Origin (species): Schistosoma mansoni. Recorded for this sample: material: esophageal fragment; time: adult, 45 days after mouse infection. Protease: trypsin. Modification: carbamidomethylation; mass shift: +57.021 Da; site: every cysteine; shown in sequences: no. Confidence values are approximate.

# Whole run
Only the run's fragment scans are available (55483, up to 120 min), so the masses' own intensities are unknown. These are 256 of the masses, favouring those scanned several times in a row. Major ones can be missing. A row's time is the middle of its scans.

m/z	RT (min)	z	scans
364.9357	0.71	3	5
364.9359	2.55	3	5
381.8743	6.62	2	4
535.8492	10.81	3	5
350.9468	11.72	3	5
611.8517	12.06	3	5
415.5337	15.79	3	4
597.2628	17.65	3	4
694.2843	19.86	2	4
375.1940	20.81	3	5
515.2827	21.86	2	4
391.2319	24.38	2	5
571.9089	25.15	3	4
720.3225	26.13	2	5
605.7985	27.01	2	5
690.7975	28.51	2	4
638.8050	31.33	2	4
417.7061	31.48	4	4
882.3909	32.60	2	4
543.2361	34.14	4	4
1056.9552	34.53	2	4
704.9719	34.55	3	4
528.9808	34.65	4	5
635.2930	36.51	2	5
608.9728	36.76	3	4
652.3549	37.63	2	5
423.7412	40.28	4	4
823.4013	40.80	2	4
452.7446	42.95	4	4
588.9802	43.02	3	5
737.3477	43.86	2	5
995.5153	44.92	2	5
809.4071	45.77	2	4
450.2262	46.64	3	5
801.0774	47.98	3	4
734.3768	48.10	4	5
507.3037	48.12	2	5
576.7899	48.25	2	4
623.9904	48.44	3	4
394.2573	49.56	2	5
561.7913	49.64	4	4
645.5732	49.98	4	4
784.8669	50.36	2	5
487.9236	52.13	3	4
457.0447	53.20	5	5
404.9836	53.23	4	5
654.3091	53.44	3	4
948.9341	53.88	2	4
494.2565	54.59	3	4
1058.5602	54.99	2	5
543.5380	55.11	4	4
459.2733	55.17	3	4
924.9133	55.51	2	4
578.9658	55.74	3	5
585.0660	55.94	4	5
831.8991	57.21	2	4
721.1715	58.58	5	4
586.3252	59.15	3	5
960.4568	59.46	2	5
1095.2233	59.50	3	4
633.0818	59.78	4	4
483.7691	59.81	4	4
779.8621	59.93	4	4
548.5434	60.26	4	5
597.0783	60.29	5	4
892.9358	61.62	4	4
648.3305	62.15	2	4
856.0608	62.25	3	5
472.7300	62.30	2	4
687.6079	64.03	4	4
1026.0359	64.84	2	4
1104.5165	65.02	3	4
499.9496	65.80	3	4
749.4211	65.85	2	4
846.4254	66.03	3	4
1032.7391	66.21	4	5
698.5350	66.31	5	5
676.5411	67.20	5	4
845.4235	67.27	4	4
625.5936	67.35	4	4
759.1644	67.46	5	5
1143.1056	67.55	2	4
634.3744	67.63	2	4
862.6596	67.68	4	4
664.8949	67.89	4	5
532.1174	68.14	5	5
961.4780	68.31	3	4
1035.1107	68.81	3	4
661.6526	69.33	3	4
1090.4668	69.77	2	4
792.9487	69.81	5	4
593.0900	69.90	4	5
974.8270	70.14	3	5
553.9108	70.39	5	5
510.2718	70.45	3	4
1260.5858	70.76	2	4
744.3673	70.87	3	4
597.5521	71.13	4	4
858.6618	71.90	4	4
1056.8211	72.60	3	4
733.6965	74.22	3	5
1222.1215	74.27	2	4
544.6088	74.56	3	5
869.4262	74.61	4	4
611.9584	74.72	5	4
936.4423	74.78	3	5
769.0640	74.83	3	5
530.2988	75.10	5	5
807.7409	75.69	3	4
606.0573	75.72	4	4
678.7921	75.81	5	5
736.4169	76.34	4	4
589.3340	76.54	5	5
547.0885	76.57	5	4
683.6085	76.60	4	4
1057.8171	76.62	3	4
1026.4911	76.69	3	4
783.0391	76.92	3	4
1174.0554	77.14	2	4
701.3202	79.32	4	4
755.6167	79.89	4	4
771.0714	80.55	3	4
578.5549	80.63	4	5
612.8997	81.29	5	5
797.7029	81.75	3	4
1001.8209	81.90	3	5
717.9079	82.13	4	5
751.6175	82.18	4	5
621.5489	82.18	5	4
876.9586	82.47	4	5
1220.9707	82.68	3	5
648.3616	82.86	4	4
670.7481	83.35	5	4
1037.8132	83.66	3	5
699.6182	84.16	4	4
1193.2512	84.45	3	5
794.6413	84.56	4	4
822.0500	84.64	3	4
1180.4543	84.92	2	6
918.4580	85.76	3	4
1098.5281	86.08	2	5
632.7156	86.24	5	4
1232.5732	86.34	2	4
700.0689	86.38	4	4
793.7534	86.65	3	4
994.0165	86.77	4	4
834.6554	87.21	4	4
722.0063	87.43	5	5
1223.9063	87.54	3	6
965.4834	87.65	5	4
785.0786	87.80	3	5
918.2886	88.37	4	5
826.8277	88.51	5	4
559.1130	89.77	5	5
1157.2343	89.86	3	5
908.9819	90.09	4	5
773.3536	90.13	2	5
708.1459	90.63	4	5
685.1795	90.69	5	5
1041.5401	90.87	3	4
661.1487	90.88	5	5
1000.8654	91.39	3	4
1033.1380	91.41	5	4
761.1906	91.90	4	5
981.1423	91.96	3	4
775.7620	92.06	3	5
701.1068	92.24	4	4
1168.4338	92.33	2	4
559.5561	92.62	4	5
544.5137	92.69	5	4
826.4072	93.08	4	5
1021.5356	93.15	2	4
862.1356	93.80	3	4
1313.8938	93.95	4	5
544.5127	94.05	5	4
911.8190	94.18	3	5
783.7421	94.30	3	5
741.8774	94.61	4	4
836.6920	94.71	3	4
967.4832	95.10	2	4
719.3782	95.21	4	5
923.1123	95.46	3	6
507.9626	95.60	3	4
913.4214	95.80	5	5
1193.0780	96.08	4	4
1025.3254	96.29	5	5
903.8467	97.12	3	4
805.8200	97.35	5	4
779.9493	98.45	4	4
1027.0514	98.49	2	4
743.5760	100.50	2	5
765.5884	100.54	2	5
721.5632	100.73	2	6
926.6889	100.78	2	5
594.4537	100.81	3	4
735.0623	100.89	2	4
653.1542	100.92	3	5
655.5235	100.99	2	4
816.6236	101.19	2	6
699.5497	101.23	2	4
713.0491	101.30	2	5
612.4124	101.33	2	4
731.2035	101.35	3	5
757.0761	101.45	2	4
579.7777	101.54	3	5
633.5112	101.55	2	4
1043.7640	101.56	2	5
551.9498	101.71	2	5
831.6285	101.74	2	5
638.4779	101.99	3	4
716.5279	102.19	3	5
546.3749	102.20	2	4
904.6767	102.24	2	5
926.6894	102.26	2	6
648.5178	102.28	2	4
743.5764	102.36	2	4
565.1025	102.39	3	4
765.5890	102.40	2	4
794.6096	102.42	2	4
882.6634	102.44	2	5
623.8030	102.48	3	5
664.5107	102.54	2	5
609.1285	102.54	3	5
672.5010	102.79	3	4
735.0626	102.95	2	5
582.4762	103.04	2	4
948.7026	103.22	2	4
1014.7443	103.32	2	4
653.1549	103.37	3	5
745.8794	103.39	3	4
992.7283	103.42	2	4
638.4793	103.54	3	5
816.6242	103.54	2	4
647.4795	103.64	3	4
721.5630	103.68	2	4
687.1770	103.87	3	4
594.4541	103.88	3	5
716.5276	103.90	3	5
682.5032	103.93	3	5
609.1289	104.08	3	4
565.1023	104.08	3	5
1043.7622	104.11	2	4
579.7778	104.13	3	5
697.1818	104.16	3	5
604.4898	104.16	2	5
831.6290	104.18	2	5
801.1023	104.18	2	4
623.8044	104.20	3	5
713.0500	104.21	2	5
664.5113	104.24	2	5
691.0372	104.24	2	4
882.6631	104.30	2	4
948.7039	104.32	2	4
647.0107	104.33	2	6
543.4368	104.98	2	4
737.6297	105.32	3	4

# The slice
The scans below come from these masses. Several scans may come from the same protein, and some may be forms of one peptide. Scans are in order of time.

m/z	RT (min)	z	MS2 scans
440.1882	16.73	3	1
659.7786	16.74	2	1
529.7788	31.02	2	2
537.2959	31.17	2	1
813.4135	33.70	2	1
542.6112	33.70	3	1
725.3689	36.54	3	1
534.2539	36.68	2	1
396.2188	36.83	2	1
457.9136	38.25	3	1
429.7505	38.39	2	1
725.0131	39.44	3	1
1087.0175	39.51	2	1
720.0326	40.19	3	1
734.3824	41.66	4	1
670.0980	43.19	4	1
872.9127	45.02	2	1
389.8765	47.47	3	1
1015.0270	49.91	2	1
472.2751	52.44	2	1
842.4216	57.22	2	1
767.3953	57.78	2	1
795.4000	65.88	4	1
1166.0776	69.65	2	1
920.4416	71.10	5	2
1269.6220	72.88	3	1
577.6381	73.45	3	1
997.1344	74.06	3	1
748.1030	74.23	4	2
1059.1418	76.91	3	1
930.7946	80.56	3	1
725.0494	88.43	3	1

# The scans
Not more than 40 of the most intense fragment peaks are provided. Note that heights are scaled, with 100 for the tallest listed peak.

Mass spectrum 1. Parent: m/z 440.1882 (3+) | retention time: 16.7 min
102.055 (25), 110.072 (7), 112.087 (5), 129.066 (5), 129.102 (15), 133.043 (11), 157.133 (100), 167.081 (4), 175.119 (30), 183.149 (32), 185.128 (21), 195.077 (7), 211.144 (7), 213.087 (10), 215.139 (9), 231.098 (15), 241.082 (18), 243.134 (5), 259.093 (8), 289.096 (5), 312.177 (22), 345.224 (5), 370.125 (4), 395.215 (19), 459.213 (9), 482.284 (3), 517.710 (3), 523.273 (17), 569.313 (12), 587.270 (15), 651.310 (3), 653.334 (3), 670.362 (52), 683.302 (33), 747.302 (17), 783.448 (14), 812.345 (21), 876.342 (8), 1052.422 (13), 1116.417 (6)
Explained peaks: 102.055 -> imm(E), 110.072 -> imm(H), 112.087 -> imm(R-NH3), 133.043 -> imm(C(cam)), 157.133 -> a2, 175.119 -> y1, 185.128 -> b2, 312.177 -> y2, 395.215 -> y3-CH4SO, 459.213 -> y3, 523.273 -> y4-CH4SO, 587.270 -> y4, 683.302 -> y5-CH4SO, 747.302 -> y5, 812.345 -> y6-CH4SO, 876.342 -> y6, 1116.417 -> y8-H2O
Rank 1: ALEEECQM[+15.9949]HR
Confidence: very high

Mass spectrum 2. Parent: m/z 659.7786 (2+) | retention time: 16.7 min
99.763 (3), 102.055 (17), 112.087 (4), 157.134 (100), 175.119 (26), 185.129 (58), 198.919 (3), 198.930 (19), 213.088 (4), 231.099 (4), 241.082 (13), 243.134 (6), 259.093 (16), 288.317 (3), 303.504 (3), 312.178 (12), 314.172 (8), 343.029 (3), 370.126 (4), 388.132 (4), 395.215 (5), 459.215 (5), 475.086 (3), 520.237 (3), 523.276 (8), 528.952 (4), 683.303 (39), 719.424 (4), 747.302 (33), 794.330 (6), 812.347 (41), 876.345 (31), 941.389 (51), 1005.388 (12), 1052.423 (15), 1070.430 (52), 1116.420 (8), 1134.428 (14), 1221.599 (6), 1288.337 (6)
The same neutral mass as scan 1, in a different charge state and at about the same time. The peaks in common include that scan's b2, y1, y2, y3, y5 and y6.
Explained peaks: 102.055 -> imm(E), 112.087 -> imm(R-NH3), 157.134 -> a2, 175.119 -> y1, 185.129 -> b2, 231.099 -> int EE-CO, 241.082 -> int EE-H2O, 243.134 -> int LE, 259.093 -> int EE, 312.178 -> y2, 314.172 -> b3, 370.126 -> int EEE-H2O, 388.132 -> int EEE, 395.215 -> y3-CH4SO, 459.215 -> y3, 523.276 -> y4-CH4SO, 683.303 -> y5-CH4SO, 747.302 -> y5, 812.347 -> y6-CH4SO, 876.345 -> y6, 941.389 -> y7-CH4SO, 1005.388 -> y7, 1070.430 -> y8-CH4SO, 1116.420 -> y8-H2O, 1134.428 -> y8
Rank 1: ALEEECQM[+15.9949]HR
Confidence: very high

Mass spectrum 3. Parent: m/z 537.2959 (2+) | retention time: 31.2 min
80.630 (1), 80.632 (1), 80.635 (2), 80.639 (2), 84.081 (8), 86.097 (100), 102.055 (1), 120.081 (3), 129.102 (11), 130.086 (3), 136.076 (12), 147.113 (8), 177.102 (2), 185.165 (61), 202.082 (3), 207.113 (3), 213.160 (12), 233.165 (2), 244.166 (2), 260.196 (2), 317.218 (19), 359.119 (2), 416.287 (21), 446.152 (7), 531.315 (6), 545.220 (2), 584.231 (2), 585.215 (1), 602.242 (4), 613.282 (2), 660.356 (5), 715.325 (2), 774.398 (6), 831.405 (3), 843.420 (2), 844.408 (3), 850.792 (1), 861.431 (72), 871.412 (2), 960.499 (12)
Explained peaks: 84.081 -> imm(K-NH3), 86.097 -> imm(L/I), 102.055 -> imm(E), 129.102 -> y1-H2O, 130.086 -> y1-NH3, 147.113 -> y1, 185.165 -> a2, 202.082 -> int SN, 213.160 -> b2, 260.196 -> y2, 317.218 -> y3, 359.119 -> int NED, 416.287 -> y4, 446.152 -> int SNED, 531.315 -> y5, 660.356 -> y6, 774.398 -> y7, 843.420 -> y8-H2O, 844.408 -> y8-NH3, 861.431 -> y8, 960.499 -> y9
Rank 1: IVSNEDVGLK
Confidence: very high

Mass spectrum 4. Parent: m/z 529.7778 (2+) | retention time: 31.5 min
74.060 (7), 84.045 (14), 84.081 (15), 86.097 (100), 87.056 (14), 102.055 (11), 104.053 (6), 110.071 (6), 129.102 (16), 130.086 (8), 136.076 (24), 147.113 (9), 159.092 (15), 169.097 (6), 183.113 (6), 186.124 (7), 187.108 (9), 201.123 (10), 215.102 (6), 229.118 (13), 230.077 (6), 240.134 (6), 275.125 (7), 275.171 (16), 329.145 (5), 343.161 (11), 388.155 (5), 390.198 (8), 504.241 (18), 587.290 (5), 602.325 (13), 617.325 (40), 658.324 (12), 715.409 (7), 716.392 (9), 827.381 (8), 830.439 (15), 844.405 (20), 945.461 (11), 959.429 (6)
Explained peaks: 84.081 -> imm(K-NH3), 86.097 -> imm(L/I), 87.056 -> imm(N), 129.102 -> y1-H2O, 130.086 -> y1-NH3, 147.113 -> y1, 201.123 -> a2, 229.118 -> b2, 230.077 -> int DN, 275.171 -> y3, 329.145 -> int DNV, 343.161 -> b3, 390.198 -> y4, 504.241 -> y5, 617.325 -> y6, 716.392 -> y7, 830.439 -> y8, 945.461 -> y9
Rank 1: IDNVLNDGAK
Confidence: very high

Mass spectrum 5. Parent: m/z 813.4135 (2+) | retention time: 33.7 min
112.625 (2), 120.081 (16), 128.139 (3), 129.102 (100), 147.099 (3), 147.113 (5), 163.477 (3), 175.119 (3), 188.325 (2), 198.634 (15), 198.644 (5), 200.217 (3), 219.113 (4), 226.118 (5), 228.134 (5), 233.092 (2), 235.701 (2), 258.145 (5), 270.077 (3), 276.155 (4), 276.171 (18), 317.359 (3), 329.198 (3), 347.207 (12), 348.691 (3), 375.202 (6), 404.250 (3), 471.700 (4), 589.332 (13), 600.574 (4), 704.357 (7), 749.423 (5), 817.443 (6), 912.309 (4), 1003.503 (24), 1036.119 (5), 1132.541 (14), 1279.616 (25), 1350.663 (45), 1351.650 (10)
Explained peaks: 120.081 -> imm(F), 129.102 -> y1-H2O, 147.113 -> y1, 219.113 -> int AF, 258.145 -> y2-H2O, 276.155 -> y2, 276.171 -> b2, 329.198 -> b3-H2O, 347.207 -> b3, 404.250 -> y3, 589.332 -> y5, 704.357 -> y6, 817.443 -> y7, 1003.503 -> y9, 1132.541 -> y10, 1279.616 -> y11, 1350.663 -> b12
Rank 1: FKAFEGELDANKEK
Confidence: very high

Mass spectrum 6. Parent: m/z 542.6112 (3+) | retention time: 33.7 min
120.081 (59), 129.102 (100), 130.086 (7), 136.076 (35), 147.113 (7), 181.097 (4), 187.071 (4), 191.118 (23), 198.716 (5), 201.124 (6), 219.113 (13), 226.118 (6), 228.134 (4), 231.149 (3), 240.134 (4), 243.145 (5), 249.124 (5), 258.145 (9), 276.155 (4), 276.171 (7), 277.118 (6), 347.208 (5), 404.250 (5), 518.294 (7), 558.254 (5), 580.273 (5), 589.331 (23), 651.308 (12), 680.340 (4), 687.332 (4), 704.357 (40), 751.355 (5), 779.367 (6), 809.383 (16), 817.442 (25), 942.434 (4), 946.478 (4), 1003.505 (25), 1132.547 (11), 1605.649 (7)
Same neutral mass as scan 5, in a different charge state and at about the same time. Recurring here: scan 5's y1, y2, y3, y5, y6, y7, y9 and y10.
Explained peaks: 120.081 -> imm(F), 129.102 -> y1-H2O, 130.086 -> y1-NH3, 147.113 -> y1, 187.071 -> int EG, 191.118 -> int AF-CO, 219.113 -> int AF, 243.145 -> int NK, 249.124 -> int FE-CO, 258.145 -> y2-H2O, 276.155 -> y2, 276.171 -> b2, 277.118 -> int FE, 347.208 -> b3, 404.250 -> y3, 518.294 -> y4, 589.331 -> y5, 680.340 -> b6, 687.332 -> y6-NH3, 704.357 -> y6, 809.383 -> b7, 817.442 -> y7, 946.478 -> y8, 1003.505 -> y9, 1132.547 -> y10
Rank 1: FKAFEGELDANKEK
Confidence: very high

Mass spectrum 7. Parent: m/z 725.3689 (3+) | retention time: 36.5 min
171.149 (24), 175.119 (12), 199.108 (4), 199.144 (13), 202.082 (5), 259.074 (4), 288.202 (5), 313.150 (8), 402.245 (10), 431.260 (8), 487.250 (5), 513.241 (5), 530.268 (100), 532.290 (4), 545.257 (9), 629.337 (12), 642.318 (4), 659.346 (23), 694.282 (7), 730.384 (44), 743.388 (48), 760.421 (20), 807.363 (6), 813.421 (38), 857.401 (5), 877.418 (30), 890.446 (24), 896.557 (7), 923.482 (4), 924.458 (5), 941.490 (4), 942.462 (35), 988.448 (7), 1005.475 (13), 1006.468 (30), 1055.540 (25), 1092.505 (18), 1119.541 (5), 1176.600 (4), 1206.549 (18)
Explained peaks: 171.149 -> a2, 175.119 -> y1, 199.108 -> int PT, 199.144 -> b2, 288.202 -> y2, 313.150 -> int PTN, 402.245 -> y3, 642.318 -> y5-NH3, 659.346 -> y5, 730.384 -> y6, 743.388 -> b7, 813.421 -> y7-CH4SO, 877.418 -> y7, 923.482 -> b9-H2O, 924.458 -> b9-NH3, 941.490 -> b9, 942.462 -> y8-CH4SO, 988.448 -> y8-H2O, 1006.468 -> y8, 1055.540 -> b10, 1119.541 -> y9
Rank 1: VVSKEEAPTNLEM[+15.9949]AQENLR
Confidence: high

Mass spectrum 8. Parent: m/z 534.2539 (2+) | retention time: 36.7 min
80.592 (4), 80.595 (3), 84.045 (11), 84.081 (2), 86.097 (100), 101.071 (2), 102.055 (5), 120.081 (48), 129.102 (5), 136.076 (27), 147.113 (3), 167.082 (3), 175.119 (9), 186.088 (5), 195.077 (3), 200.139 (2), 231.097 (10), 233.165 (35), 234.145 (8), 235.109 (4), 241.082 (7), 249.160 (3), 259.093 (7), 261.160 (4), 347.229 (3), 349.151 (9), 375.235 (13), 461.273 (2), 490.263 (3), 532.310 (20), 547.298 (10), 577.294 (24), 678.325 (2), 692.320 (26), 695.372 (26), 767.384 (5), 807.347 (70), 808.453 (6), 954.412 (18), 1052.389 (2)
Explained peaks: 86.097 -> imm(L/I), 120.081 -> imm(F), 175.119 -> y1, 233.165 -> a2, 261.160 -> b2, 375.235 -> y3, 490.263 -> y4, 577.294 -> y5, 692.320 -> y6, 807.347 -> y7, 954.412 -> y8
Rank 1: LFDDSDTVR
Confidence: very high

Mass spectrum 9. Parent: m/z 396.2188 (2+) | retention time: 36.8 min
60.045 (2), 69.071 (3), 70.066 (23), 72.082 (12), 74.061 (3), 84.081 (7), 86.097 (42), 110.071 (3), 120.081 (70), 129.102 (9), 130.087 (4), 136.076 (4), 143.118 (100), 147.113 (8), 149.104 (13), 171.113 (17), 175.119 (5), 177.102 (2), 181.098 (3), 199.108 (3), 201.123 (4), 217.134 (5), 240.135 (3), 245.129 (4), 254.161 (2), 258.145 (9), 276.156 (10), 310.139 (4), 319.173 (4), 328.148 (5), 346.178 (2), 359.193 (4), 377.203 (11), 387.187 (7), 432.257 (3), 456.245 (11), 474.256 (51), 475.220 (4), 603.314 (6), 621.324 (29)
Explained peaks: 70.066 -> imm(P), 74.061 -> imm(T), 84.081 -> imm(K-NH3), 86.097 -> imm(L/I), 120.081 -> imm(F), 129.102 -> y1-H2O, 130.087 -> y1-NH3, 143.118 -> a2, 147.113 -> y1, 171.113 -> b2, 181.098 -> int PT-H2O, 199.108 -> int PT, 217.134 -> int FP-CO, 245.129 -> int FP, 258.145 -> y2-H2O, 276.156 -> y2, 310.139 -> int PTE-H2O, 328.148 -> int PTE, 346.178 -> int FPT, 359.193 -> y3-H2O, 377.203 -> y3, 456.245 -> y4-H2O, 474.256 -> y4, 475.220 -> int FPTE, 603.314 -> y5-H2O, 621.324 -> y5
Rank 1: GIFPTEK
Confidence: very high

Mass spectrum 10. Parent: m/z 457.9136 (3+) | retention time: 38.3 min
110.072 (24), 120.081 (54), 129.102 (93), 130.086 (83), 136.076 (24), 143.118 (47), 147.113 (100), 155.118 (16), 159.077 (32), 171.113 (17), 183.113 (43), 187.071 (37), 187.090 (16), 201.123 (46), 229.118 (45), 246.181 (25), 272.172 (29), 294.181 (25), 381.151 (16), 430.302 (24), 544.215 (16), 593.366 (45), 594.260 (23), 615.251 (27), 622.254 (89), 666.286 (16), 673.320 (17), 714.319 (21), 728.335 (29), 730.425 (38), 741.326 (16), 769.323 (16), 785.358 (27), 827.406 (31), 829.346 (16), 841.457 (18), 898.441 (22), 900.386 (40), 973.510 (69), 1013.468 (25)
Explained peaks: 110.072 -> imm(H), 129.102 -> y1-H2O, 130.086 -> y1-NH3, 136.076 -> imm(Y), 143.118 -> int AV-CO, 147.113 -> y1, 159.077 -> int DA-CO, 171.113 -> int AV, 187.071 -> int DA, 201.123 -> a2, 229.118 -> b2, 246.181 -> y2, 381.151 -> int DQH, 430.302 -> y4, 544.215 -> int DQHY, 593.366 -> y5, 730.425 -> y6, 841.457 -> y7-NH3, 973.510 -> y8, 1013.468 -> b9
Rank 1: LDAVDQHYALVK
Confidence: very high

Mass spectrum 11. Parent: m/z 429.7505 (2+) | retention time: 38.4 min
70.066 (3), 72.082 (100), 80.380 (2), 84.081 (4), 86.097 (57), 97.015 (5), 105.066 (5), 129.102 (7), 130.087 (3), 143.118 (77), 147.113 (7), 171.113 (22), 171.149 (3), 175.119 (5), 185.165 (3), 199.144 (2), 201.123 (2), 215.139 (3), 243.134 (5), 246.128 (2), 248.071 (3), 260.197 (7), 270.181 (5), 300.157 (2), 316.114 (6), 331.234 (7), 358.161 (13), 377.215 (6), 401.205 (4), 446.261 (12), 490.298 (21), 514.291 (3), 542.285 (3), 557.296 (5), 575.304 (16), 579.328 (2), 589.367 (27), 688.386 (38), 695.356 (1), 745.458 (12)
Explained peaks: 72.082 -> imm(V), 84.081 -> imm(K-NH3), 86.097 -> imm(L/I), 129.102 -> y1-H2O, 130.087 -> y1-NH3, 143.118 -> a2, 147.113 -> y1, 171.113 -> b2, 215.139 -> int LE-CO, 243.134 -> int LE, 260.197 -> y2, 300.157 -> int DAL, 316.114 -> int EDA, 331.234 -> y3, 358.161 -> int LED, 446.261 -> y4, 557.296 -> y5-H2O, 575.304 -> y5, 688.386 -> y6
Rank 1: AVLEDALK
Confidence: very high

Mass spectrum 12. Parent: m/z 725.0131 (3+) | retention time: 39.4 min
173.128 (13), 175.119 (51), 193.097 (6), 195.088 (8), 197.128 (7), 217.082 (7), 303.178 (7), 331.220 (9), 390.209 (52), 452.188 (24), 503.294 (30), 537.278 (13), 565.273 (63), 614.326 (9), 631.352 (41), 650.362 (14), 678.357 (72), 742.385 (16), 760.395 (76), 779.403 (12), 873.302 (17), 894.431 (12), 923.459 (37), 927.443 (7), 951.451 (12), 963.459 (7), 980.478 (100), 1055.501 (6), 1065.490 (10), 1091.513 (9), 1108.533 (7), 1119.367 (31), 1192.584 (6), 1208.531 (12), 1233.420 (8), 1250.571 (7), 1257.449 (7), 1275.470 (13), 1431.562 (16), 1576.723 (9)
Explained peaks: 175.119 -> y1, 195.088 -> b2, 217.082 -> int TD, 303.178 -> y2, 390.209 -> y3, 452.188 -> b4, 503.294 -> y4, 537.278 -> a5, 565.273 -> b5, 614.326 -> y5-NH3, 631.352 -> y5, 650.362 -> a6, 678.357 -> b6, 742.385 -> y6-H2O, 760.395 -> y6, 779.403 -> b7, 894.431 -> b8, 923.459 -> y7, 951.451 -> b9, 963.459 -> y8-NH3, 980.478 -> y8, 1065.490 -> b10, 1091.513 -> y9-NH3, 1108.533 -> y9, 1250.571 -> b12
Rank 1: HGEQLITDGNQGYEQISQR
Confidence: very high

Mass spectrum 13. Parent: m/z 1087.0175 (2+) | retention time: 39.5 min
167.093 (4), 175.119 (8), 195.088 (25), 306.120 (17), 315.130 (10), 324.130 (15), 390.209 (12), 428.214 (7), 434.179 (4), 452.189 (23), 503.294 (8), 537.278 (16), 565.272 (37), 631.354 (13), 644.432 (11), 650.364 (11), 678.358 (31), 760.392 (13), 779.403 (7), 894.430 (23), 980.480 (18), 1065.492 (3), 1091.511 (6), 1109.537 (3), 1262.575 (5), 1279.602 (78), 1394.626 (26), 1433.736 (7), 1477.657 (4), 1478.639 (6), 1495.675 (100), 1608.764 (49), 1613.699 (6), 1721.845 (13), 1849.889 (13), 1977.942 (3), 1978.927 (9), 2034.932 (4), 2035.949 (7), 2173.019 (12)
The same neutral mass as scan 12, in a different charge state and at about the same time. The peaks in common include scan 12's b8, b10, y1, y3, y4, y5, y6 and y8.
Explained peaks: 167.093 -> a2, 175.119 -> y1, 195.088 -> b2, 306.120 -> b3-H2O, 315.130 -> int GEQ, 324.130 -> b3, 390.209 -> y3, 428.214 -> int GEQL, 434.179 -> b4-H2O, 452.189 -> b4, 503.294 -> y4, 537.278 -> a5, 565.272 -> b5, 631.354 -> y5, 650.364 -> a6, 678.358 -> b6, 760.392 -> y6, 779.403 -> b7, 894.430 -> b8, 980.480 -> y8, 1065.492 -> b10, 1091.511 -> y9-NH3, 1262.575 -> y11-NH3, 1279.602 -> y11, 1394.626 -> y12, 1477.657 -> y13-H2O, 1478.639 -> y13-NH3, 1495.675 -> y13, 1608.764 -> y14, 1721.845 -> y15, 1849.889 -> y16, 2035.949 -> y18, 2173.019 -> prec
Rank 1: HGEQLITDGNQGYEQISQR
Confidence: very high

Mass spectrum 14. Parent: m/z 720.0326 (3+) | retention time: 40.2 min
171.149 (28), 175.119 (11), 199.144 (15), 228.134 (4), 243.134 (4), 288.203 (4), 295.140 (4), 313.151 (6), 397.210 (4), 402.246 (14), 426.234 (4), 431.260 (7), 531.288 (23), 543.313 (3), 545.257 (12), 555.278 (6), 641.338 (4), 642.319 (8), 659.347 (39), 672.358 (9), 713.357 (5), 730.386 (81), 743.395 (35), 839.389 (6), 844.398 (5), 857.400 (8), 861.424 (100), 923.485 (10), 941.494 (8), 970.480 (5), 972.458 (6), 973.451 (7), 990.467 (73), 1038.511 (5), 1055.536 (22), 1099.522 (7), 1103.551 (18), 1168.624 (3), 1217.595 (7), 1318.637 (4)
Against scan 7, the neutral mass is about 16.01 Da lighter. The peaks in common include that scan's b7, b9, b10, y1, y2, y3, y5 and y6. Shifted by that mass: scan 7's y7 to 861.424, y8 to 990.467, y9 to 1103.551.
Explained peaks: 171.149 -> a2, 175.119 -> y1, 199.144 -> b2, 228.134 -> int NL, 243.134 -> int LE, 288.203 -> y2, 295.140 -> int PTN-H2O, 313.151 -> int PTN, 402.246 -> y3, 426.234 -> int PTNL, 531.288 -> y4, 543.313 -> b5, 555.278 -> int PTNLE, 641.338 -> y5-H2O, 642.319 -> y5-NH3, 659.347 -> y5, 672.358 -> b6, 713.357 -> y6-NH3, 730.386 -> y6, 743.395 -> b7, 844.398 -> y7-NH3, 861.424 -> y7, 923.485 -> b9-H2O, 941.494 -> b9, 972.458 -> y8-H2O, 990.467 -> y8, 1038.511 -> b10-NH3, 1055.536 -> b10, 1103.551 -> y9, 1168.624 -> b11, 1217.595 -> y10, 1318.637 -> y11
Rank 1: VVSKEEAPTNLEMAQENLR
Confidence: very high

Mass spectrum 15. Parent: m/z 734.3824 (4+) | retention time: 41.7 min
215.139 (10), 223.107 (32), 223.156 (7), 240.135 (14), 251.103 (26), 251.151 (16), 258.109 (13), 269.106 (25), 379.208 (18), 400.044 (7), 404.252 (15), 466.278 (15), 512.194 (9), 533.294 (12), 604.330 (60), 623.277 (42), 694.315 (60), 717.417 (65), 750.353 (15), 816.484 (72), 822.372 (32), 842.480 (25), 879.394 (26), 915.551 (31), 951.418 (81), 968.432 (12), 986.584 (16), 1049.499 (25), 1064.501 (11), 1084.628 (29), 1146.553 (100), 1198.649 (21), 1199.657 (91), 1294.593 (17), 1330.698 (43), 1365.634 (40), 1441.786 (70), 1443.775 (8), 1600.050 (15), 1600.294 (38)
Explained peaks: 215.139 -> int LT, 223.156 -> a2, 251.151 -> b2, 258.109 -> int EQ, 404.252 -> y3, 533.294 -> y4, 604.330 -> y5, 623.277 -> b5, 694.315 -> b6, 717.417 -> y6, 816.484 -> y7, 822.372 -> b7, 915.551 -> y8, 951.418 -> b8, 986.584 -> y9, 1064.501 -> b9, 1294.593 -> b11, 1365.634 -> b12, 1441.786 -> y13
Rank 1: HLDEQAQELTEAKPETQAVVIAEKEK
Confidence: very high
Further peaks fit a co-eluting peptide: SYAPGLEQQDGFR [z=2] - 251.103 -> b2, 379.208 -> y3, 750.353 -> y6, 879.394 -> y7, 1049.499 -> y9, 1146.553 -> y10

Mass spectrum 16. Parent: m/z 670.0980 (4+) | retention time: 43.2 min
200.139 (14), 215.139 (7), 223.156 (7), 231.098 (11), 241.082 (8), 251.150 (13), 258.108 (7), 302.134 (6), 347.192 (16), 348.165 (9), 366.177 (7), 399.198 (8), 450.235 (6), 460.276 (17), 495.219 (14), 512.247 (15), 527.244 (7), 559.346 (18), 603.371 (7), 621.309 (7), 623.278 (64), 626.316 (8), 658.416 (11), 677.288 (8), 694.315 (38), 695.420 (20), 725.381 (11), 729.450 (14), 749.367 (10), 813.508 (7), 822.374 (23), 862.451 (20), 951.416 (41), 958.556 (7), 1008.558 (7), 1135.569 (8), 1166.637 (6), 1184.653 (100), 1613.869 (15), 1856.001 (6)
Relative to scan 15, this peptide measures about 257.14 Da lighter. Recurring here: that scan's b2, b5, b6, b7 and b8. Moved by the same mass: that scan's y5 to 347.192 (y3 here), y6 to 460.276 (y4 here), y7 to 559.346 (y5 here), y8 to 658.416 (y6 here), y9 to 729.450 (y7 here).
Explained peaks: 200.139 -> int AK, 215.139 -> int LT, 223.156 -> a2, 231.098 -> int TE, 251.150 -> b2, 258.108 -> int EQ, 302.134 -> int TEA, 347.192 -> y3, 348.165 -> b3-H2O, 366.177 -> b3, 460.276 -> y4, 495.219 -> b4, 527.244 -> int PETQA, 559.346 -> y5, 623.278 -> b5, 626.316 -> int PETQAV, 658.416 -> y6, 677.288 -> b6-NH3, 694.315 -> b6, 729.450 -> y7, 822.374 -> b7, 951.416 -> b8, 958.556 -> y9, 1166.637 -> y11-H2O, 1184.653 -> y11, 1613.869 -> y15, 1856.001 -> y17
Rank 1: HLDEQAQELTEAKPETQAVVIAEK
Confidence: very high

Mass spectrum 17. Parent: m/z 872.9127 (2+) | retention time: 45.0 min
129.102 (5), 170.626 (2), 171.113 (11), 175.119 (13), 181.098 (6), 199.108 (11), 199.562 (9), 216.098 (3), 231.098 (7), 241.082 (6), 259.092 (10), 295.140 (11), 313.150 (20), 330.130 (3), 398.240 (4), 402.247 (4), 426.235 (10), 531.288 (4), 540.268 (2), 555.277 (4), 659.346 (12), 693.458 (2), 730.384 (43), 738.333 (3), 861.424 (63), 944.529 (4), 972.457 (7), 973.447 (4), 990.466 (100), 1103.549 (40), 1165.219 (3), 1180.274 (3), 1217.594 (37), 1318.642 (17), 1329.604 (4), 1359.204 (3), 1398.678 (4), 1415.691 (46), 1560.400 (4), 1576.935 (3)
Relative to scan 14, the neutral mass is about 413.27 Da lighter. Shared peaks include scan 14's y4, y5, y6, y7, y8, y9, y10 and y11. Moved by the same mass: that scan's b6 to 259.092 (b2 here), b7 to 330.130 (b3 here).
Explained peaks: 171.113 -> int PT-CO, 175.119 -> y1, 181.098 -> int PT-H2O, 199.108 -> int PT, 216.098 -> int TN, 231.098 -> a2, 241.082 -> b2-H2O, 259.092 -> b2, 295.140 -> int PTN-H2O, 313.150 -> int PTN, 330.130 -> b3, 402.247 -> y3, 426.235 -> int PTNL, 531.288 -> y4, 555.277 -> int PTNLE, 659.346 -> y5, 730.384 -> y6, 738.333 -> b7-NH3, 861.424 -> y7, 972.457 -> y8-H2O, 973.447 -> y8-NH3, 990.466 -> y8, 1103.549 -> y9, 1217.594 -> y10, 1318.642 -> y11, 1398.678 -> y12-NH3, 1415.691 -> y12
Rank 1: EEAPTNLEMAQENLR
Confidence: very high

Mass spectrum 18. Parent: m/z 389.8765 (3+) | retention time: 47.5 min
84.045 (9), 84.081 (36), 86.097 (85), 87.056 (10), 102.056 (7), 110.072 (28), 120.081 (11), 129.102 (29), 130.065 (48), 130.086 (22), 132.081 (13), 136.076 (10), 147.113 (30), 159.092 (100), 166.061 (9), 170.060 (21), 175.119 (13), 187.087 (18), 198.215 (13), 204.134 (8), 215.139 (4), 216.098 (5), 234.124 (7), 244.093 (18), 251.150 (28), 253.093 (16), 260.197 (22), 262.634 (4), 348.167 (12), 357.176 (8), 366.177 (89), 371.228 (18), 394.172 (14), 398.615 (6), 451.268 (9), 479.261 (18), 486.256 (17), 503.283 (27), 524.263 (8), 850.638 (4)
Explained peaks: 84.045 -> imm(E-H2O), 84.081 -> imm(K-NH3), 86.097 -> imm(L/I), 87.056 -> imm(N), 102.056 -> imm(E), 110.072 -> imm(H), 129.102 -> y1-H2O, 130.086 -> y1-NH3, 147.113 -> y1, 159.092 -> imm(W), 216.098 -> int NE-CO, 244.093 -> int NE, 251.150 -> b2, 253.093 -> int HD, 260.197 -> y2, 348.167 -> b3-H2O, 357.176 -> int NEL, 366.177 -> b3, 371.228 -> y3-H2O, 451.268 -> a4, 479.261 -> b4, 486.256 -> y4-NH3, 503.283 -> y4
Rank 1: IHDLWNELK
Confidence: very high

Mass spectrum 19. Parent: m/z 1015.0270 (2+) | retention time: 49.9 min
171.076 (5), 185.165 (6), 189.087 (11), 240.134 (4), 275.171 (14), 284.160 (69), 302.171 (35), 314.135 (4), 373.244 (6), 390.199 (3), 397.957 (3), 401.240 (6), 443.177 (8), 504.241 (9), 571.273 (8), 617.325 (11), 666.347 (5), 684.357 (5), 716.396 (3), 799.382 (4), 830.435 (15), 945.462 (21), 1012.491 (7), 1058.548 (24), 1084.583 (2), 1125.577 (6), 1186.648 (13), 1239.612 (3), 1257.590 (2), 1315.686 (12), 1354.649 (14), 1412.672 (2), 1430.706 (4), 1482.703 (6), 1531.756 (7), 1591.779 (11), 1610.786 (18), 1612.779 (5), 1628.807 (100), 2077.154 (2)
Against scan 4, this peptide measures about 970.50 Da heavier. Shared peaks include scan 4's y3, y4, y5, y6, y7, y8 and y9.
Explained peaks: 171.076 -> b2-H2O, 189.087 -> b2, 275.171 -> y3, 284.160 -> b3-H2O, 302.171 -> b3, 314.135 -> int PTD, 373.244 -> a4, 390.199 -> y4, 401.240 -> b4, 443.177 -> int PTDE, 504.241 -> y5, 571.273 -> int PTDEK, 617.325 -> y6, 684.357 -> int PTDEKI, 716.396 -> y7, 830.435 -> y8, 945.462 -> y9, 1058.548 -> y10, 1084.583 -> b10, 1186.648 -> y11, 1315.686 -> y12, 1430.706 -> y13, 1531.756 -> y14, 1628.807 -> y15
Rank 1: TSLVPTDEKIDNVLNDGAK
Confidence: very high

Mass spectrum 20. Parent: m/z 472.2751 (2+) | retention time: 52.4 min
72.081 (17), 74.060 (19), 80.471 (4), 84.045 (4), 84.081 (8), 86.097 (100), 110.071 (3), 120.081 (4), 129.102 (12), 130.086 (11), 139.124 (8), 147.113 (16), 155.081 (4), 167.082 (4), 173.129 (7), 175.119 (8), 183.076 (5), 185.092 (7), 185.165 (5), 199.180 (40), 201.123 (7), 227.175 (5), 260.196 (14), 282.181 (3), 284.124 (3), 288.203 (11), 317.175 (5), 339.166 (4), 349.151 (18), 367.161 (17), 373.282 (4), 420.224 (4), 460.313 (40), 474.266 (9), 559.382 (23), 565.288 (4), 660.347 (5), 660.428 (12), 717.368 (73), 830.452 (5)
Explained peaks: 72.081 -> imm(V), 74.060 -> imm(T), 84.045 -> a1, 84.081 -> imm(K-NH3), 86.097 -> imm(L/I), 129.102 -> y1-H2O, 130.086 -> y1-NH3, 147.113 -> y1, 155.081 -> a2, 173.129 -> int TV-CO, 183.076 -> b2, 199.180 -> int LL-CO, 201.123 -> int TV, 227.175 -> int LL, 260.196 -> y2, 284.124 -> b3, 367.161 -> b4-H2O, 373.282 -> y3, 460.313 -> y4, 559.382 -> y5, 660.428 -> y6
Rank 1: [-17.0265]-QATTVSLLK
Confidence: very high

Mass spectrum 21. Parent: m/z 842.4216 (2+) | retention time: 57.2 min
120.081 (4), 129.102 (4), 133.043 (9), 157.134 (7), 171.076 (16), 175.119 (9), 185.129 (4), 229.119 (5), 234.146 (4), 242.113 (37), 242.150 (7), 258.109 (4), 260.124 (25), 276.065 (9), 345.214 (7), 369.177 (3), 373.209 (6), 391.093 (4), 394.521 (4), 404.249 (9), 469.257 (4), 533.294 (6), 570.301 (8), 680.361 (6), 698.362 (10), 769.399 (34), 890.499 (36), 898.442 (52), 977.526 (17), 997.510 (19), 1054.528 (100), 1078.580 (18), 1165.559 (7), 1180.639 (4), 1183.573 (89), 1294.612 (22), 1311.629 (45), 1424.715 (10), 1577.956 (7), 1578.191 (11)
Explained peaks: 120.081 -> imm(F), 157.134 -> int AL-CO, 171.076 -> b2-H2O, 175.119 -> y1, 185.129 -> int AL, 242.113 -> b3-H2O, 242.150 -> int LQ, 258.109 -> int QE, 260.124 -> b3, 345.214 -> a4, 373.209 -> b4, 469.257 -> y3, 570.301 -> y4, 698.362 -> y5, 769.399 -> y6, 898.442 -> y7, 997.510 -> y8, 1054.528 -> y9, 1165.559 -> y10-H2O, 1183.573 -> y10, 1294.612 -> y11-NH3, 1311.629 -> y11, 1424.715 -> y12
Rank 1: TSALQEGVEAQTFFR
Confidence: very high
Further peaks fit a co-eluting peptide: IDCDTTSPLFEGLSK [z=2] - 229.119 -> b2, 234.146 -> y2, 404.249 -> y4, 533.294 -> y5, 680.361 -> y6, 890.499 -> y8, 977.526 -> y9, 1078.580 -> y10

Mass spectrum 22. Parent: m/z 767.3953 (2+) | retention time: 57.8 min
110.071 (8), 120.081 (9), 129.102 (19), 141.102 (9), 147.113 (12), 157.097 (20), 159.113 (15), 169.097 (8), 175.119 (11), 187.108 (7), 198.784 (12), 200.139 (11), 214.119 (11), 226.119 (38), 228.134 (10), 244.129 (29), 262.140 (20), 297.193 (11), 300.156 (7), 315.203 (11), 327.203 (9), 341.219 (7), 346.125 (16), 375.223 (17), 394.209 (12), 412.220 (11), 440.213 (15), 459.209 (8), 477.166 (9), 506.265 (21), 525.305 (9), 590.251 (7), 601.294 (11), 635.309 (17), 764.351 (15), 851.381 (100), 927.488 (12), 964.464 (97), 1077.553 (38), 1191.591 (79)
Explained peaks: 129.102 -> a2, 147.113 -> y1, 157.097 -> b2, 159.113 -> int SV-CO, 169.097 -> int SV-H2O, 187.108 -> int SV, 200.139 -> int NL-CO, 214.119 -> int VN, 226.119 -> b3-H2O, 228.134 -> int NL, 244.129 -> b3, 262.140 -> y2, 327.203 -> int VNL, 341.219 -> int NLL, 346.125 -> int SEE, 375.223 -> y3, 440.213 -> b5-NH3, 459.209 -> int LSEE, 477.166 -> int SEEM, 506.265 -> y4, 635.309 -> y5, 764.351 -> y6, 851.381 -> y7, 964.464 -> y8, 1077.553 -> y9, 1191.591 -> y10
Rank 1: VGSVNLLSEEMLDK
Confidence: very high

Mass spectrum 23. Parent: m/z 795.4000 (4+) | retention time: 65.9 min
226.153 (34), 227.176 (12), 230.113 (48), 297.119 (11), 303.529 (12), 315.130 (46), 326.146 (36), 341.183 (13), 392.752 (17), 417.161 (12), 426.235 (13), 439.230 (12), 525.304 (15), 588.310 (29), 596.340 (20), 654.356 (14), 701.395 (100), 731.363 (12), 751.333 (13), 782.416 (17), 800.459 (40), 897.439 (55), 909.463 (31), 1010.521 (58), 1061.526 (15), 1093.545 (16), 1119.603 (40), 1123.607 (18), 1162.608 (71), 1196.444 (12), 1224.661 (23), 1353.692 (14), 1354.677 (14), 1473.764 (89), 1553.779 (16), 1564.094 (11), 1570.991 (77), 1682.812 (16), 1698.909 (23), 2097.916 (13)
Explained peaks: 230.113 -> b2, 326.146 -> int PNN, 417.161 -> int ASEE, 426.235 -> b4-H2O, 439.230 -> int PNNL, 525.304 -> b5-H2O, 596.340 -> b6-H2O, 654.356 -> y5, 782.416 -> y6, 897.439 -> y7, 1010.521 -> y8, 1123.607 -> y9, 1224.661 -> y10, 1353.692 -> y11, 1553.779 -> y13, 1682.812 -> y14
Rank 1: TQITVASEEVPNNLEEAETLLDQHEQLK
Confidence: high

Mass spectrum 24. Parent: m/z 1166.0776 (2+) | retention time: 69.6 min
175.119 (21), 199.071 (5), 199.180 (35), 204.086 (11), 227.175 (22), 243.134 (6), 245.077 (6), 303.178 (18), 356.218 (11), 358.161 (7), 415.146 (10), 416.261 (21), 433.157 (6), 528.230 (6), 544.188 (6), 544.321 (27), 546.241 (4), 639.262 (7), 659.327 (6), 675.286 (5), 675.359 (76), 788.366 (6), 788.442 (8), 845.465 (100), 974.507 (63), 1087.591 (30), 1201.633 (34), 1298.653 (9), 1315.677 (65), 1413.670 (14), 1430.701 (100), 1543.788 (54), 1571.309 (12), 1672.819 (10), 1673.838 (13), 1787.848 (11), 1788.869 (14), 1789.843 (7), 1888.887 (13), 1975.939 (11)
Explained peaks: 175.119 -> y1, 199.180 -> a2, 227.175 -> b2, 243.134 -> int IE, 245.077 -> int DE, 303.178 -> y2, 356.218 -> b3, 358.161 -> int DEL, 416.261 -> y3, 433.157 -> int ESTD, 544.321 -> y4, 659.327 -> b6, 675.359 -> y5, 788.366 -> b7, 788.442 -> y6, 845.465 -> y7, 974.507 -> y8, 1087.591 -> y9, 1201.633 -> y10, 1298.653 -> y11-NH3, 1315.677 -> y11, 1413.670 -> y12-NH3, 1430.701 -> y12, 1543.788 -> y13, 1672.819 -> y14, 1787.848 -> b16, 1975.939 -> y17
Rank 1: LIESTDELDNNLEGIMQLQR
Confidence: very high

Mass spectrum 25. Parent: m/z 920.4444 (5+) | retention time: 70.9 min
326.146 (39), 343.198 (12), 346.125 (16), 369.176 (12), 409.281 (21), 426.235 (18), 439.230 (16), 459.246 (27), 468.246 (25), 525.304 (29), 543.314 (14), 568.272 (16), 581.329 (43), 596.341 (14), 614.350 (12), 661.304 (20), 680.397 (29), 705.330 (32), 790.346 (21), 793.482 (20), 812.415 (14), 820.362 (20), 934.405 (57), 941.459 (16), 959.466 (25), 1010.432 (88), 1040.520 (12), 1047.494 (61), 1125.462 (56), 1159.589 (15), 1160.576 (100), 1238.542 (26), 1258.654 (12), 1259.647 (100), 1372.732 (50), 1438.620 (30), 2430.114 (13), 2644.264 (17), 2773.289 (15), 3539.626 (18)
Against scan 23, this peptide measures about 1419.61 Da heavier. Shifted by that mass: that scan's y8 to 2430.114 (y20 here), y10 to 2644.264 (y22 here), y11 to 2773.289 (y23 here).
Explained peaks: 326.146 -> int PNN, 343.198 -> b3, 346.125 -> int SEE, 426.235 -> b4-H2O, 439.230 -> int PNNL, 459.246 -> y3, 525.304 -> b5-H2O, 543.314 -> b5, 568.272 -> int PNNLE, 596.341 -> b6-H2O, 614.350 -> b6, 661.304 -> y5, 790.346 -> y6, 812.415 -> b8-H2O, 941.459 -> b9-H2O, 959.466 -> b9, 1010.432 -> y8, 1040.520 -> b10-H2O, 1125.462 -> y9, 1238.542 -> y10, 1438.620 -> y12, 2430.114 -> y20, 2644.264 -> y22, 2773.289 -> y23
Rank 1: TQITVASEEVPNNLEEAETLLDQHEQLKAEIDGYESDFHR
Confidence: high

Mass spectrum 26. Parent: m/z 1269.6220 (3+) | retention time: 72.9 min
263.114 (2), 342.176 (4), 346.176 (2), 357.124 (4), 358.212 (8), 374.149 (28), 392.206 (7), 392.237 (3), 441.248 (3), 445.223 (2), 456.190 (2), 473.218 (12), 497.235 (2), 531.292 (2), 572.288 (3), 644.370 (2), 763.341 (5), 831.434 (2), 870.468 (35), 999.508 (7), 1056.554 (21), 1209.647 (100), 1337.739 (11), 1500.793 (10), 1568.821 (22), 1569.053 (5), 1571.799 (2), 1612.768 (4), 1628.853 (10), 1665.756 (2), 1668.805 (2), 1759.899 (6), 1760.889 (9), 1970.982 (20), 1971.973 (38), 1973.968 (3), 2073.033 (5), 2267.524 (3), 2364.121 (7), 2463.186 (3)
Explained peaks: 342.176 -> int NQV, 346.176 -> int TPF, 357.124 -> b3-NH3, 358.212 -> int PFI, 374.149 -> b3, 441.248 -> int NQVV, 445.223 -> a4, 456.190 -> b4-NH3, 473.218 -> b4, 531.292 -> y4, 572.288 -> b5, 644.370 -> y5, 870.468 -> y7, 999.508 -> y8, 1209.647 -> y10, 1337.739 -> y11, 1500.793 -> y12, 1628.853 -> y14, 1759.899 -> y15, 1760.889 -> y15 M+1, 1971.973 -> y17, 2073.033 -> y18, 2364.121 -> y21, 2463.186 -> y22
Rank 1: MNQVVDQATPFIVGSFTPDMGAYKPIEPEIVQER
Confidence: high

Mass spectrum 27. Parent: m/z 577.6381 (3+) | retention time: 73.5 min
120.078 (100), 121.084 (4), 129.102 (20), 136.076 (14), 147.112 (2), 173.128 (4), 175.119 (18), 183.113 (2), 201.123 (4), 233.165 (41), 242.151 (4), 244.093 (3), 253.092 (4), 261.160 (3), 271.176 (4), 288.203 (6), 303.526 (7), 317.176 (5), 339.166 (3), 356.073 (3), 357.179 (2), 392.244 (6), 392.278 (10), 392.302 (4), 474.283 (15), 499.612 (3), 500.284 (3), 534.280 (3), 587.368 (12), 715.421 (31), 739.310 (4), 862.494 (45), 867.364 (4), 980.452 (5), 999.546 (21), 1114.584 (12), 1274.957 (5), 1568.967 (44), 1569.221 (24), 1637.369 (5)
Explained peaks: 175.119 -> y1, 233.165 -> a2, 242.151 -> int LQ, 244.093 -> int QD, 253.092 -> int DH, 261.160 -> b2, 271.176 -> y2-NH3, 288.203 -> y2, 357.179 -> int LQD, 474.283 -> y3, 500.284 -> y7 2+, 587.368 -> y4, 715.421 -> y5, 862.494 -> y6, 999.546 -> y7, 1114.584 -> y8
Rank 1: FLQDLDHFQIWLR
Confidence: very high

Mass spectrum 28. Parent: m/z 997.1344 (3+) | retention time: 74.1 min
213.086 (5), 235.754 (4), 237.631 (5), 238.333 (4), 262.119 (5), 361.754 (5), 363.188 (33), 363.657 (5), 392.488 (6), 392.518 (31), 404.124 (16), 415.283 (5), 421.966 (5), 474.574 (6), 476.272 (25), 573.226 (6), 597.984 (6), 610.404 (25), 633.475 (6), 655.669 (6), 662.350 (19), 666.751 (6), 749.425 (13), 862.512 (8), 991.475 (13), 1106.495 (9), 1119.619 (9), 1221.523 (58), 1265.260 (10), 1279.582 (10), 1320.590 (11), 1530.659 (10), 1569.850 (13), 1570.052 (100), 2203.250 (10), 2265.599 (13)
Explained peaks: 363.188 -> y3, 404.124 -> int CQD, 476.272 -> y4, 662.350 -> y5, 749.425 -> b6, 862.512 -> b7, 991.475 -> y8, 1106.495 -> y9, 1119.619 -> b9, 1221.523 -> y10, 1320.590 -> y11
Rank 1: LKEQLHLQEFCQDVDDAEEWLSEK
Confidence: high

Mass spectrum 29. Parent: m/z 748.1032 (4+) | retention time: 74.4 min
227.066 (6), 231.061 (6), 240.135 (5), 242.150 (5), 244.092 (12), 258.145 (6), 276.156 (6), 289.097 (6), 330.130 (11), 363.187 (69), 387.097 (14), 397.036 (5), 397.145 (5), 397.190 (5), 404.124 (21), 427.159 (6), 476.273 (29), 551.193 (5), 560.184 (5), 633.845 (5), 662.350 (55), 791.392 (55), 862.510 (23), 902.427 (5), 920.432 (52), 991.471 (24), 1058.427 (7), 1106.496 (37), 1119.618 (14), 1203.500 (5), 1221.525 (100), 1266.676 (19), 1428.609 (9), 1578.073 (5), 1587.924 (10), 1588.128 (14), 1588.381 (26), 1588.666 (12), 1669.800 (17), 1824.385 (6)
Same neutral mass as scan 28, at another charge and at about the same time. The peaks in common include scan 28's b7, b9, y3, y4, y5, y8, y9 and y10.
Explained peaks: 231.061 -> int DD, 242.150 -> int QL, 244.092 -> int QD, 258.145 -> y2-H2O, 276.156 -> y2, 289.097 -> int CQ, 330.130 -> int DVD, 363.187 -> y3, 404.124 -> int CQD, 476.273 -> y4, 551.193 -> int FCQD, 633.845 -> b10 2+, 662.350 -> y5, 791.392 -> y6, 862.510 -> b7, 902.427 -> y7-H2O, 920.432 -> y7, 991.471 -> y8, 1106.496 -> y9, 1119.618 -> b9, 1203.500 -> y10-H2O, 1221.525 -> y10, 1266.676 -> b10, 1669.800 -> b13
Rank 1: LKEQLHLQEFCQDVDDAEEWLSEK
Confidence: very high

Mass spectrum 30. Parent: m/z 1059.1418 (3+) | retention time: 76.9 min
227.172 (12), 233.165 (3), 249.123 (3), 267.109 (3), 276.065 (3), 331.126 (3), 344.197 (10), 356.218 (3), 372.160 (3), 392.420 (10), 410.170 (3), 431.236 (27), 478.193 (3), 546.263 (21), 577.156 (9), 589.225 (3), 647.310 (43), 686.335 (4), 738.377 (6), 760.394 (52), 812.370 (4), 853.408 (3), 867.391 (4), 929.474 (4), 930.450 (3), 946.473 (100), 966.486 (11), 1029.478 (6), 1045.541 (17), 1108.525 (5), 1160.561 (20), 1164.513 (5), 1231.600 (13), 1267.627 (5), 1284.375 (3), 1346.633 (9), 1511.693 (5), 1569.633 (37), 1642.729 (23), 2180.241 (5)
Explained peaks: 227.172 -> b2, 276.065 -> int DC, 331.126 -> int SQD, 356.218 -> b3, 410.170 -> int DFF, 431.236 -> y3, 478.193 -> int SQDF, 546.263 -> y4, 647.310 -> y5, 686.335 -> b6, 760.394 -> y6, 946.473 -> y7, 1045.541 -> y8, 1108.525 -> b9, 1160.561 -> y9, 1231.600 -> y10, 1346.633 -> y11
Rank 1: LIESQDFFQLM[+15.9949]ADCDDADVWLTDQQR
Confidence: very high

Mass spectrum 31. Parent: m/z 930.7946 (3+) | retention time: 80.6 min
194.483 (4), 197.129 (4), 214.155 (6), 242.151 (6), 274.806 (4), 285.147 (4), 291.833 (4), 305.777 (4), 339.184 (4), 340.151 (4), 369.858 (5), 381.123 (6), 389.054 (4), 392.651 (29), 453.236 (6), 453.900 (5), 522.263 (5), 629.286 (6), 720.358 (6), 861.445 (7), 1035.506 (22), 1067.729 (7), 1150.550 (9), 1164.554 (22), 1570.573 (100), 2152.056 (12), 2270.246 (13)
Explained peaks: 214.155 -> a2, 242.151 -> b2, 340.151 -> b3-NH3, 453.236 -> b4-NH3, 720.358 -> b6, 861.445 -> y7, 1035.506 -> y9, 1164.554 -> y10
Rank 1: QLDLSYQYNQFLIESSETANWIK
Confidence: low

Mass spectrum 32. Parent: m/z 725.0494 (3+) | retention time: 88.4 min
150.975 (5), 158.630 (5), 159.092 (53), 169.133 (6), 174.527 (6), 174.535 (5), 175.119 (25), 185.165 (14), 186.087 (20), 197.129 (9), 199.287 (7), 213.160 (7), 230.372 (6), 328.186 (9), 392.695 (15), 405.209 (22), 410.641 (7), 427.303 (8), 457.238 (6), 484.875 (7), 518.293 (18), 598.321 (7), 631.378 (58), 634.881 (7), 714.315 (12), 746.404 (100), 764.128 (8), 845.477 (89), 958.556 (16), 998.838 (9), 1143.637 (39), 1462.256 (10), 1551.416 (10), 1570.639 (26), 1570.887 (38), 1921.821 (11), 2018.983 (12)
Explained peaks: 159.092 -> imm(W), 175.119 -> y1, 185.165 -> a2, 186.087 -> int GQ, 213.160 -> b2, 328.186 -> int LVD, 405.209 -> y3, 518.293 -> y4, 631.378 -> y5, 714.315 -> b6-NH3, 746.404 -> y6, 845.477 -> y7, 958.556 -> y8, 1143.637 -> y10
Rank 1: IVEM[+15.9949]NQLWGQLVDLITER
Confidence: very high

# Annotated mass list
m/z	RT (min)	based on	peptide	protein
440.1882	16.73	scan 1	ALEEECQM[+15.9949]HR	Spectrin beta chain (A0A3Q0KNV9)
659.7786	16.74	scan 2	ALEEECQM[+15.9949]HR	Spectrin beta chain (A0A3Q0KNV9)
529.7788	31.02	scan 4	IDNVLNDGAK	Spectrin beta chain (A0A3Q0KNV9)
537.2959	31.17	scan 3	IVSNEDVGLK	Spectrin beta chain (A0A3Q0KNV9)
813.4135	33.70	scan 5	FKAFEGELDANKEK	Spectrin beta chain (A0A3Q0KNV9)
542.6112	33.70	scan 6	FKAFEGELDANKEK	Spectrin beta chain (A0A3Q0KNV9)
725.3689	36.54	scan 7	VVSKEEAPTNLEM[+15.9949]AQENLR	Spectrin beta chain (A0A3Q0KNV9)
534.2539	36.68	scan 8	LFDDSDTVR	Spectrin beta chain (A0A3Q0KNV9)
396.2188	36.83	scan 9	GIFPTEK	Spectrin beta chain (A0A3Q0KNV9)
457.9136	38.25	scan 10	LDAVDQHYALVK	Spectrin beta chain (A0A3Q0KNV9)
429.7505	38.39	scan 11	AVLEDALK	Spectrin beta chain (A0A3Q0KNV9)
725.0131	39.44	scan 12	HGEQLITDGNQGYEQISQR	Spectrin beta chain (A0A3Q0KNV9)
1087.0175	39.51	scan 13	HGEQLITDGNQGYEQISQR	Spectrin beta chain (A0A3Q0KNV9)
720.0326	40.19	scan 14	VVSKEEAPTNLEMAQENLR	Spectrin beta chain (A0A3Q0KNV9)
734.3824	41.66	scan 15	HLDEQAQELTEAKPETQAVVIAEKEK	Spectrin beta chain (A0A3Q0KNV9)
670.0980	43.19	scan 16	HLDEQAQELTEAKPETQAVVIAEK	Spectrin beta chain (A0A3Q0KNV9)
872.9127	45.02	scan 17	EEAPTNLEMAQENLR	Spectrin beta chain (A0A3Q0KNV9)
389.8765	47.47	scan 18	IHDLWNELK	Spectrin beta chain (A0A3Q0KNV9)
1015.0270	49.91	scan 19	TSLVPTDEKIDNVLNDGAK	Spectrin beta chain (A0A3Q0KNV9)
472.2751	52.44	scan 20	[-17.0265]-QATTVSLLK	Spectrin beta chain (A0A3Q0KNV9)
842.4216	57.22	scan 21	TSALQEGVEAQTFFR	Spectrin beta chain (A0A3Q0KNV9)
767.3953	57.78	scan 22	VGSVNLLSEEMLDK	Spectrin beta chain (A0A3Q0KNV9)
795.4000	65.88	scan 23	TQITVASEEVPNNLEEAETLLDQHEQLK	Spectrin beta chain (A0A3Q0KNV9)
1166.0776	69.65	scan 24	LIESTDELDNNLEGIMQLQR	Spectrin beta chain (A0A3Q0KNV9)
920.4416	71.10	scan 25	TQITVASEEVPNNLEEAETLLDQHEQLKAEIDGYESDFHR	Spectrin beta chain (A0A3Q0KNV9)
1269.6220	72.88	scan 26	MNQVVDQATPFIVGSFTPDMGAYKPIEPEIVQER	Spectrin beta chain (A0A3Q0KNV9)
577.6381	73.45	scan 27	FLQDLDHFQIWLR	Spectrin beta chain (A0A3Q0KNV9)
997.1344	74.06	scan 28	LKEQLHLQEFCQDVDDAEEWLSEK	Spectrin beta chain (A0A3Q0KNV9)
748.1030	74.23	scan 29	LKEQLHLQEFCQDVDDAEEWLSEK	Spectrin beta chain (A0A3Q0KNV9)
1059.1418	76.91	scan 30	LIESQDFFQLM[+15.9949]ADCDDADVWLTDQQR	Spectrin beta chain (A0A3Q0KNV9)
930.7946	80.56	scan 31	QLDLSYQYNQFLIESSETANWIK (uncertain)	Spectrin beta chain (A0A3Q0KNV9), if the peptide is right
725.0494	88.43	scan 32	IVEM[+15.9949]NQLWGQLVDLITER	Spectrin beta chain (A0A3Q0KNV9)

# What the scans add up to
- Scans 1, 2, 3, 4, 5, 6, 7, 8, 9, 10, 11, 12, 13, 14, 15, 16, 17, 18, 19, 20, 21, 22, 23, 24, 25, 26, 27, 28, 29, 30 and 32: 26 peptides of Spectrin beta chain (A0A3Q0KNV9). These scans cover residues 583-616, 686-740, 744-788, 829-840, 859-867, 910-923, 982-1001, 1019-1053, 1072-1084, 1086-1125, 1167-1181, 1196-1214, 1221-1239, 1244-1250, 1276-1299 and 1321-1334 of its 2340 residues. Scan 31 may belong here too.